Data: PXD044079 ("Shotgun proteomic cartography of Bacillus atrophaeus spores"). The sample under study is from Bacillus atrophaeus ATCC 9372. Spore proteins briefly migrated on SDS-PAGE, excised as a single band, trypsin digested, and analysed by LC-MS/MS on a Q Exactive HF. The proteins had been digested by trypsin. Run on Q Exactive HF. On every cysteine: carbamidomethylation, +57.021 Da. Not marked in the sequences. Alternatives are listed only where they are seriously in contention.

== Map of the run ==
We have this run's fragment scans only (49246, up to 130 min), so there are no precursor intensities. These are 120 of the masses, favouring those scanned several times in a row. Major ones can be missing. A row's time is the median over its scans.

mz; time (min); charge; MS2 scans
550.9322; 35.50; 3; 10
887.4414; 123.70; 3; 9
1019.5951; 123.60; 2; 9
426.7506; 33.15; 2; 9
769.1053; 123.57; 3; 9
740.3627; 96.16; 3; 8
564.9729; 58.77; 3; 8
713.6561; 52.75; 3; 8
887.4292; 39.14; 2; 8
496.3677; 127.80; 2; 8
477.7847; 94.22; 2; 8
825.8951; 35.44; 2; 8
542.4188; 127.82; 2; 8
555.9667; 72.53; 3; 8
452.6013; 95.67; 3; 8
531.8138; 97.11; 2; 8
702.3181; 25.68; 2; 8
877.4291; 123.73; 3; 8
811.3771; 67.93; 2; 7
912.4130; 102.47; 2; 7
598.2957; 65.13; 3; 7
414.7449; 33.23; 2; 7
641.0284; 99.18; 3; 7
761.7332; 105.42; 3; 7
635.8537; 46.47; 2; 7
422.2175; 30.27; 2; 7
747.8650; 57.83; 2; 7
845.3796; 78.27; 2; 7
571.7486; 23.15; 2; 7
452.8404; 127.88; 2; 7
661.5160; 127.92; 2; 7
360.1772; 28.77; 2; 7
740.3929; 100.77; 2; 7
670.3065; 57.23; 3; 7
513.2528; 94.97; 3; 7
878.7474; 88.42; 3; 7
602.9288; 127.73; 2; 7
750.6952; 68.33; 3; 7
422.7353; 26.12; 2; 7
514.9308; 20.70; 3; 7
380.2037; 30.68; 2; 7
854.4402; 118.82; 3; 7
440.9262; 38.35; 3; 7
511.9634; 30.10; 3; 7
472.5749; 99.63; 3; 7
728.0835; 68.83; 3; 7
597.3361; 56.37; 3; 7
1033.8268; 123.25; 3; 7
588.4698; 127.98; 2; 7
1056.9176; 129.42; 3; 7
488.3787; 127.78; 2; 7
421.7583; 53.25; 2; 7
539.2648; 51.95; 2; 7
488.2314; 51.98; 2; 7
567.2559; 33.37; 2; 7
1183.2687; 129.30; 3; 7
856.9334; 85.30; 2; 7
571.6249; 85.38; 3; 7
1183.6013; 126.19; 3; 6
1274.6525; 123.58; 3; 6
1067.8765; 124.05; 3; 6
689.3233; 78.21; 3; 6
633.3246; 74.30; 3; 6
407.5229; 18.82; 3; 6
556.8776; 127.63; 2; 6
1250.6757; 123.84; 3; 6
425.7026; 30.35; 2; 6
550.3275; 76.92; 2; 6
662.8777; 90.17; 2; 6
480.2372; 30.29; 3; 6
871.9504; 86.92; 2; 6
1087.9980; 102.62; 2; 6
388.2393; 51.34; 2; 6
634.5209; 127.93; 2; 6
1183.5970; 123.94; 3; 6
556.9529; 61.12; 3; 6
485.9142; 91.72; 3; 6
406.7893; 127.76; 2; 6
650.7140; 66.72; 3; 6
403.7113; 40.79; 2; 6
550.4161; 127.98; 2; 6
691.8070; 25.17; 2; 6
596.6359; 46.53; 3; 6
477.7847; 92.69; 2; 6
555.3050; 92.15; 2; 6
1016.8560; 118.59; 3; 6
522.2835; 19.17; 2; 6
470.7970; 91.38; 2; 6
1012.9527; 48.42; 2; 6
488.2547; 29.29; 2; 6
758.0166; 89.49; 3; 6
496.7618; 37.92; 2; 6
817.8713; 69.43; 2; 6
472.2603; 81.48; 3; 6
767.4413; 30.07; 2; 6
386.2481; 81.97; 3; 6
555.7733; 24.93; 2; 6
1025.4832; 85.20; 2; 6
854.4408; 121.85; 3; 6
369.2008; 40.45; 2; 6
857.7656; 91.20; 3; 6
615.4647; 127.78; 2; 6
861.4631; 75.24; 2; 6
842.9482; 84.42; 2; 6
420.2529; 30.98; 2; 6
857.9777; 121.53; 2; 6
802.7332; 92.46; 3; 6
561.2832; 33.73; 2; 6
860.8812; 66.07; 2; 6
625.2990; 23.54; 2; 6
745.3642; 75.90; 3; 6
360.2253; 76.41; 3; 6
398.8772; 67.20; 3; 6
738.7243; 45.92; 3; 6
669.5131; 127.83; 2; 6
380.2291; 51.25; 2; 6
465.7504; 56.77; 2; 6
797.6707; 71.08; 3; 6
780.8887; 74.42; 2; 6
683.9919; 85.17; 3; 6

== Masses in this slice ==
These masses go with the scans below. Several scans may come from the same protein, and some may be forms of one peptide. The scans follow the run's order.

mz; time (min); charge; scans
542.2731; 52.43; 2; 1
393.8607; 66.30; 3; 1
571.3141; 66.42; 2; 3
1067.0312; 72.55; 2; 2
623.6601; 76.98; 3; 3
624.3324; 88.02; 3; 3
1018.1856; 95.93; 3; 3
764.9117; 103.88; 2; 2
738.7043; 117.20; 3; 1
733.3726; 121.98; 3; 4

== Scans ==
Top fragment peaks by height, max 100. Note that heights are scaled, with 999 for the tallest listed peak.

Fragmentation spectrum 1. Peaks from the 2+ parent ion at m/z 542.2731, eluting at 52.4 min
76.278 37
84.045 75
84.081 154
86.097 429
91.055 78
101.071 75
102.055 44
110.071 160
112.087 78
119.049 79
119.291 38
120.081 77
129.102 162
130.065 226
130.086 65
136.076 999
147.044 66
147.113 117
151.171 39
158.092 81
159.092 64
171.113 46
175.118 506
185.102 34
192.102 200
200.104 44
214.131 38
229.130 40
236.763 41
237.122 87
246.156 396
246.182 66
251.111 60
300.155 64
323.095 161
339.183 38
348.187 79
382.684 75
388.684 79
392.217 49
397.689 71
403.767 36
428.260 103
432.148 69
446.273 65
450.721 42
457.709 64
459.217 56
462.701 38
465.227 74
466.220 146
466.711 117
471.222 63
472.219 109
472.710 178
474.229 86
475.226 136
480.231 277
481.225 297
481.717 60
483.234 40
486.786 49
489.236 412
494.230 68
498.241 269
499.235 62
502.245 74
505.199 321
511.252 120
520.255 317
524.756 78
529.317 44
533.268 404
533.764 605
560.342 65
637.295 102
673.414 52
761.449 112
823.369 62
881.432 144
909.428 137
Annotation: nothing assigned
Best hit: unknown

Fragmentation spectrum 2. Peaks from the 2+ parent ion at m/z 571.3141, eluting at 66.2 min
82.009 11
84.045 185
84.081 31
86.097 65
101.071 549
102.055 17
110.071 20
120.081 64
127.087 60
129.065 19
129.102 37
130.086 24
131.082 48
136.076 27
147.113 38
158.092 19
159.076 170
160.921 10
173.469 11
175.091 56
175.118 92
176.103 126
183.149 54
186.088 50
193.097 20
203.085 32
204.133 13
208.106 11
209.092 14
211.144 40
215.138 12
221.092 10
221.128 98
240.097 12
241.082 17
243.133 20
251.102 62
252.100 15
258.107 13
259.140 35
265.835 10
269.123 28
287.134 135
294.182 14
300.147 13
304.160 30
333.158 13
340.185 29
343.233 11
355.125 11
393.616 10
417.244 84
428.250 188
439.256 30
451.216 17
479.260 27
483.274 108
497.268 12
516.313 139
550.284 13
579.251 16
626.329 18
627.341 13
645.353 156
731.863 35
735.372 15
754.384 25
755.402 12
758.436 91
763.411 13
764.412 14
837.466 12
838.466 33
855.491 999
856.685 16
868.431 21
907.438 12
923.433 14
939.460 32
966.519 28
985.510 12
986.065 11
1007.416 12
Annotation:
y1 +R: 175.118
y2 +E: 304.160
y3 +I: 417.244
y4 +V: 516.313
y5 +E: 645.353
y6 +L: 758.436
y7 +P: 855.491
y7²⁺: 428.250
b2 +TG: 159.076
b3 +Q: 287.134
b5 +PL: 497.268
b8 +EVI: 838.466
y1-NH3: 158.092
y5-H2O: 627.341
y8-NH3: 966.519
y8-H2O²⁺: 483.274
b3-H2O: 269.123
b5-H2O: 479.260
a2: 131.082
a3: 259.140
internal PL-CO: 183.149
internal GQ: 186.088
internal PL: 211.144
internal LE-CO: 215.138
internal LE: 243.133
internal PLE: 340.185
internal PLEV: 439.256
imm. E-H2O: 84.045
imm. L/I: 86.097
imm. Q: 101.071
imm. E: 102.055
Best hit: TGQPLEVIER, 99%
From: ATP-dependent Clp protease proteolytic subunit (clpP, A0ABM5M1A6)
Probably co-isolated: AMANGAFGQFK [z=2] - y1 147.113, b2 203.085, y2 294.182, y5 626.329, y7 754.384, y8 868.431, y9 939.460

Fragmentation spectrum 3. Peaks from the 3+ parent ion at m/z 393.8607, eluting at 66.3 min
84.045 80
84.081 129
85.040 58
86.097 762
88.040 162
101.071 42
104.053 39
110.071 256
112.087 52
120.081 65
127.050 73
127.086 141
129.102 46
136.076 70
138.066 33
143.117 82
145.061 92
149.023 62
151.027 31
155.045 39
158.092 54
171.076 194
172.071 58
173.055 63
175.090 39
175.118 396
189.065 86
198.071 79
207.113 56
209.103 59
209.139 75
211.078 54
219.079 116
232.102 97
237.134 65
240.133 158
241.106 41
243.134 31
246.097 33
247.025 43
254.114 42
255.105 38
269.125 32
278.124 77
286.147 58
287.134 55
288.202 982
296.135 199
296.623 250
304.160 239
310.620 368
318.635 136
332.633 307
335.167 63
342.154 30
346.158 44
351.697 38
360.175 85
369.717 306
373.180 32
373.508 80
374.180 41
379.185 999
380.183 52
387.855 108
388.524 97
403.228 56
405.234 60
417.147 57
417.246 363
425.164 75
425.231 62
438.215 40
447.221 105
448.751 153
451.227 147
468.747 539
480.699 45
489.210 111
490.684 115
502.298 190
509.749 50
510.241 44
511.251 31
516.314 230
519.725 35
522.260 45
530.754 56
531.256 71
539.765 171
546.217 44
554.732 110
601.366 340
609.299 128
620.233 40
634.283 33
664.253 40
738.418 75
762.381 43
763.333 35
Relative to scan 2, this peptide measures about 37.95 Da heavier. The peaks in common include scan 2's b3, y1, y2, y3 and y4. Shifted by that mass, divided by the ion's charge: that scan's y7²⁺ to 447.221.
Annotation:
y1 +R: 175.118
y2 +E: 304.160
y3 +I: 417.246
y4 +V: 516.314
y5²⁺ +E(+37.95): 342.154
y7²⁺ +PL: 447.221
y8²⁺ +Q: 511.251
y9²⁺ +G: 539.765
y9³⁺: 360.175
b3 +TGQ: 287.134
b6 +PLE(+37.95): 664.253
b7 +V: 763.333
y1-NH3: 158.092
y2-H2O: 286.147
y7-H2O²⁺: 438.215
y9-H2O²⁺: 530.754
y9-NH3²⁺: 531.256
b3-H2O: 269.125
precursor-H2O³⁺: 387.855
imm. E-H2O: 84.045
imm. L/I: 86.097
imm. Q: 101.071
imm. R-NH3: 112.087
Best hit: TGQPLEVIER with a calcium ion in place of two protons (+37.947 Da); the site is not settled, 90%
From: ATP-dependent Clp protease proteolytic subunit (clpP, A0ABM5M1A6)

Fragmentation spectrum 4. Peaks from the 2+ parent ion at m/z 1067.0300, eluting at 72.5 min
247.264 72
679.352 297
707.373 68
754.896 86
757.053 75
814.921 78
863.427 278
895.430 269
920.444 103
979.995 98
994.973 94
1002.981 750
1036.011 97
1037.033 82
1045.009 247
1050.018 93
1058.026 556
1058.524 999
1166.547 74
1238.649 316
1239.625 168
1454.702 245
Annotation:
y5: 679.352
y7 +TD: 895.430
y9 +RD: 1166.547
b11: 1238.649
b13 +TD: 1454.702
b15²⁺ +RD: 863.427
b16²⁺ +N: 920.444
b7-H2O: 707.373
precursor-H2O²⁺: 1058.026
precursor-NH3²⁺: 1058.524
Best hit: TGQPLEVIERDTDRDNFK, 90%
From: ATP-dependent Clp protease proteolytic subunit (clpP, A0ABM5M1A6)

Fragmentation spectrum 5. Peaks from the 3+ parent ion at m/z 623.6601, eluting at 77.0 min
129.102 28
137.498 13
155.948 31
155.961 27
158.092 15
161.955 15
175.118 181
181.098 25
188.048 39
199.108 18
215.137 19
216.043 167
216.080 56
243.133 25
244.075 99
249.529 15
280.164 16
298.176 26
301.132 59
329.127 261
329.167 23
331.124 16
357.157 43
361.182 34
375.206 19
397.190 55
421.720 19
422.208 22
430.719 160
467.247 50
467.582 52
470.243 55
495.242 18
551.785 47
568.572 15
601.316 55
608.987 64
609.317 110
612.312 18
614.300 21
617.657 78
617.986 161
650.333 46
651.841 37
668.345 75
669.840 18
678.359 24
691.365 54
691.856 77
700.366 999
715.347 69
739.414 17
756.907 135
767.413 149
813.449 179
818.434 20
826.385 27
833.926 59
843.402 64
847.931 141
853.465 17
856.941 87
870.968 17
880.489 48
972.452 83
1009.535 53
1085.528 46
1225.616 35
Annotation: nothing assigned
Best hit: unassigned

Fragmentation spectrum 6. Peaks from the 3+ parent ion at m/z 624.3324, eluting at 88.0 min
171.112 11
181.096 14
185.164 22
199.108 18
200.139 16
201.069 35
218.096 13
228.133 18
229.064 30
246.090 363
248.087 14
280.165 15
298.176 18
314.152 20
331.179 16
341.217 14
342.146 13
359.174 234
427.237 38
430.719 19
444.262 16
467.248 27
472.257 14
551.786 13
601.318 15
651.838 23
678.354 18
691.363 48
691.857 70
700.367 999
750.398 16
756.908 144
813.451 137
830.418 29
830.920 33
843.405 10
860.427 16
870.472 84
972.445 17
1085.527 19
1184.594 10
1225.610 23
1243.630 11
Annotation:
y3²⁺ +GER: 181.096
y7: 860.427
y7²⁺: 430.719
y9²⁺ +IE: 551.786
y10²⁺ +V: 601.318
y11²⁺ +T: 651.838
y12²⁺ +P: 700.367
y13²⁺ +I: 756.908
y14²⁺ +L: 813.451
y15²⁺ +N: 870.472
b2 +MN: 246.090
b3 +L: 359.174
b4 +I: 472.257
y7-NH3: 843.405
y8-NH3: 972.445
y9-NH3: 1085.527
y10-NH3: 1184.594
y12-H2O²⁺: 691.363
y12-NH3²⁺: 691.857
b2-NH3: 229.064
b3-NH3: 342.146
a2: 218.096
a3: 331.179
a4: 444.262
internal PT-CO: 171.112
internal PT: 199.108
internal NL-CO: 200.139
internal NL: 228.133
internal PTV-H2O: 280.165
internal PTV: 298.176
internal NLI: 341.217
Best hit: MNLIPTVIEQTNRGER, 99%
From: ATP-dependent Clp protease proteolytic subunit (clpP, A0ABM5M1A6)

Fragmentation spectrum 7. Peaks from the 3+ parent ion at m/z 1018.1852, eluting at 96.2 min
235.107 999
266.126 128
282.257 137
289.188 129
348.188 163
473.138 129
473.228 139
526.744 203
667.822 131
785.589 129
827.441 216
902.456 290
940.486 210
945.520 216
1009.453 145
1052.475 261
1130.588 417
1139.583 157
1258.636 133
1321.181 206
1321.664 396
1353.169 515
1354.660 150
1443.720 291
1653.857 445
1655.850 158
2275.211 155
Annotation:
y3 +AAK: 289.188
y9: 945.520
y11 +GQ: 1130.588
y12 +Q: 1258.636
y15 +GGA: 1443.720
y17 +PL: 1653.857
y17²⁺: 827.441
y22²⁺: 1139.583
y26²⁺: 1353.169
b2 +YA: 235.107
b3 +L: 348.188
Best hit: YALPNSEVM(+15.99)IHQPLGGAQGQATEIEIAAK, 90%
From: ATP-dependent Clp protease proteolytic subunit (clpP, A0ABM5M1A6)

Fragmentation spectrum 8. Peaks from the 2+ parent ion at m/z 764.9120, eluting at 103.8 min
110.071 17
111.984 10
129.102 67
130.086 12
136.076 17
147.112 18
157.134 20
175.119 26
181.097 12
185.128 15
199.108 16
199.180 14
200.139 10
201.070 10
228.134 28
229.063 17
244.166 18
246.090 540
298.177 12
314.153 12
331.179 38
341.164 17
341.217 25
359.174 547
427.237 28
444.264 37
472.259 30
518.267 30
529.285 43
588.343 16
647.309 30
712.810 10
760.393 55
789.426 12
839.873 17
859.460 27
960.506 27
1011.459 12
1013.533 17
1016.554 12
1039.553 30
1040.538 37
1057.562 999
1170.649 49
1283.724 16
Against scan 6, the neutral mass is about 342.17 Da lighter. Recurring here: scan 6's b2, b3 and b4. Moved by the same mass, divided by the ion's charge: that scan's y7 to 518.267 (y4 here), y12²⁺ to 529.285 (y9²⁺ here).
Annotation:
y1 +R: 175.119
y4 +QTN: 518.267
y5 +E: 647.309
y6 +I: 760.393
y7 +V: 859.460
y8 +T: 960.506
y9 +P: 1057.562
y9²⁺: 529.285
y10 +I: 1170.649
y11 +L: 1283.724
b2 +MN: 246.090
b3 +L: 359.174
b4 +I: 472.259
y9-H2O: 1039.553
y9-NH3: 1040.538
b2-NH3: 229.063
b3-H2O: 341.164
a3: 331.179
a4: 444.264
internal PT-H2O: 181.097
internal PT: 199.108
internal NL-CO: 200.139
internal NL: 228.134
internal PTV: 298.177
internal NLI: 341.217
Best hit: MNLIPTVIEQTNR, 99%
From: ATP-dependent Clp protease proteolytic subunit (clpP, A0ABM5M1A6)

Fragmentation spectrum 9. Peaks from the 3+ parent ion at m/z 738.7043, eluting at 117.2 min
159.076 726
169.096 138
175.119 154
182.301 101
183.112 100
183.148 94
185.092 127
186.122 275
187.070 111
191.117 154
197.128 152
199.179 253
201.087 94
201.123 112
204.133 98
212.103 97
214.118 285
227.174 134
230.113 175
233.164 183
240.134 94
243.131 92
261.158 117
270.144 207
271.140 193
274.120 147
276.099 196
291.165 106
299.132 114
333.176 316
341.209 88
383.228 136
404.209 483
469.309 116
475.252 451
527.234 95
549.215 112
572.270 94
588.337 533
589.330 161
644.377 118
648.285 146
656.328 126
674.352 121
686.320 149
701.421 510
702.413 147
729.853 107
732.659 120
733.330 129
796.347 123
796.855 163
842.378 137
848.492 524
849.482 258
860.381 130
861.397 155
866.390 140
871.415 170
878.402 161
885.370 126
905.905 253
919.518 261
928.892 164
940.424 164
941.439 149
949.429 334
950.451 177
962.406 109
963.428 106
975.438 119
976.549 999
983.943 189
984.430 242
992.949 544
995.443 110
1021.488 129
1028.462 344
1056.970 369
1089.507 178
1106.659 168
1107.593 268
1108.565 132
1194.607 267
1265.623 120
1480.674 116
Annotation:
y3 +GEK: 333.176
y4 +A: 404.209
y5 +A: 475.252
y6 +L: 588.337
y7 +L: 701.421
y8 +F: 848.492
y9 +A: 919.518
y10 +G: 976.549
y11 +M: 1107.593
y12 +S: 1194.607
b6: 674.352
b8 +GM(+15.99): 878.402
b2-H2O: 169.096
b3-H2O: 270.144
b4-H2O: 383.228
b11-H2O: 1089.507
internal AAS-H2O: 212.103
internal AAS: 230.113
internal GM(+15.99)A: 276.099
Best hit: VSTICIGM(+15.99)AASMGAFLLAAGEK, 98%
From: ATP-dependent Clp protease proteolytic subunit (clpP, A0ABM5M1A6)

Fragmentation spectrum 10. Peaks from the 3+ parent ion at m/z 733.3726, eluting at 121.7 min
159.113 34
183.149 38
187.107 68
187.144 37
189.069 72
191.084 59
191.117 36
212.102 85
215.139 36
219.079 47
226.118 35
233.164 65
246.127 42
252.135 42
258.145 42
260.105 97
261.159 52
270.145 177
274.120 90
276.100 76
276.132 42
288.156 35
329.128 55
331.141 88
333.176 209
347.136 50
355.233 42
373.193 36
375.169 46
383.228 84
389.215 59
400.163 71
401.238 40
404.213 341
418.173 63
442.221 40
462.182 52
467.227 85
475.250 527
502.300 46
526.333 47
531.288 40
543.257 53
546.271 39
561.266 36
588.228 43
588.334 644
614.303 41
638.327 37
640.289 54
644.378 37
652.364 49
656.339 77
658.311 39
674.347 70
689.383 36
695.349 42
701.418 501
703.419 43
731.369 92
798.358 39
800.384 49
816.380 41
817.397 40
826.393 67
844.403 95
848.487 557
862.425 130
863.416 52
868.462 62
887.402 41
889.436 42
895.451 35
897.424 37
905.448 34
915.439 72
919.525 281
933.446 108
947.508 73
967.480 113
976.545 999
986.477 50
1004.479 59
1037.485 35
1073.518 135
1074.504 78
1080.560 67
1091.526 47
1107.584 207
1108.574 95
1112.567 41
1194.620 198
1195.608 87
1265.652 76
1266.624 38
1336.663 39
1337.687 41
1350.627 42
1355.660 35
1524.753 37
Compared with scan 9, this peptide measures about 16.00 Da lighter. Recurring here: scan 9's y5, y6, y7, y8, y9, y10, y11 and y12. Moved by the same mass: that scan's b8 to 862.425.
Annotation:
y3 +GEK: 333.176
y4 +A: 404.213
y5 +A: 475.250
y6 +L: 588.334
y7 +L: 701.418
y8 +F: 848.487
y9 +A: 919.525
y10 +G: 976.545
y11 +M: 1107.584
y12 +S: 1194.620
y13 +A: 1265.652
y16 +GMA: 1524.753
b2 +VS: 187.107
b3 +T: 288.156
b4 +I: 401.238
b5 +C: 561.266
b6 +I: 674.347
b7 +G: 731.369
b8 +M: 862.425
b9 +A: 933.446
b10 +A: 1004.479
b11 +S: 1091.526
b14 +MGA: 1350.627
y2-H2O: 258.145
b3-H2O: 270.145
b4-H2O: 383.228
b5-H2O: 543.257
b6-H2O: 656.339
b8-H2O: 844.403
b9-H2O: 915.439
b10-H2O: 986.477
b11-H2O: 1073.518
a2: 159.113
internal TI-CO: 187.144
internal GM: 189.069
internal SM-CO: 191.084
internal TI: 215.139
internal SM: 219.079
internal FL-CO: 233.164
internal IC-CO: 246.127
internal GMA: 260.105
internal FL: 261.159
internal IC: 274.120
internal SMG: 276.100
internal GAF: 276.132
internal CIG: 331.141
internal ASMG: 347.136
internal IGMA: 373.193
internal TIC: 375.169
internal GAFL: 389.215
internal CIGM: 462.182
Best hit: VSTICIGMAASMGAFLLAAGEK, 99%
From: ATP-dependent Clp protease proteolytic subunit (clpP, A0ABM5M1A6)

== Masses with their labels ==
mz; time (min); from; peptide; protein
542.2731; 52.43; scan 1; not assigned; -
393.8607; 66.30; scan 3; TGQPLEVIER, carrying a calcium ion in place of two protons (+37.947 Da) at an undetermined site; clpP
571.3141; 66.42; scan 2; TGQPLEVIER; clpP
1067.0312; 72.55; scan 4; TGQPLEVIERDTDRDNFK; clpP
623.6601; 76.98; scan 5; not assigned; -
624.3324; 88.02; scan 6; MNLIPTVIEQTNRGER; clpP
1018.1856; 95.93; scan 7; YALPNSEVM(+15.99)IHQPLGGAQGQATEIEIAAK; clpP
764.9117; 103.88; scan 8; MNLIPTVIEQTNR; clpP
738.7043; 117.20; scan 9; VSTICIGM(+15.99)AASMGAFLLAAGEK; clpP
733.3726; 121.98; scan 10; VSTICIGMAASMGAFLLAAGEK; clpP

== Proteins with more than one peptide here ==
- Scans 2, 3, 4, 6, 7, 8, 9 and 10: 6 peptides of ATP-dependent Clp protease proteolytic subunit (clpP, A0ABM5M1A6). These scans cover residues 1-16, 88-109, 113-141 and 158-175 of its 198 residues.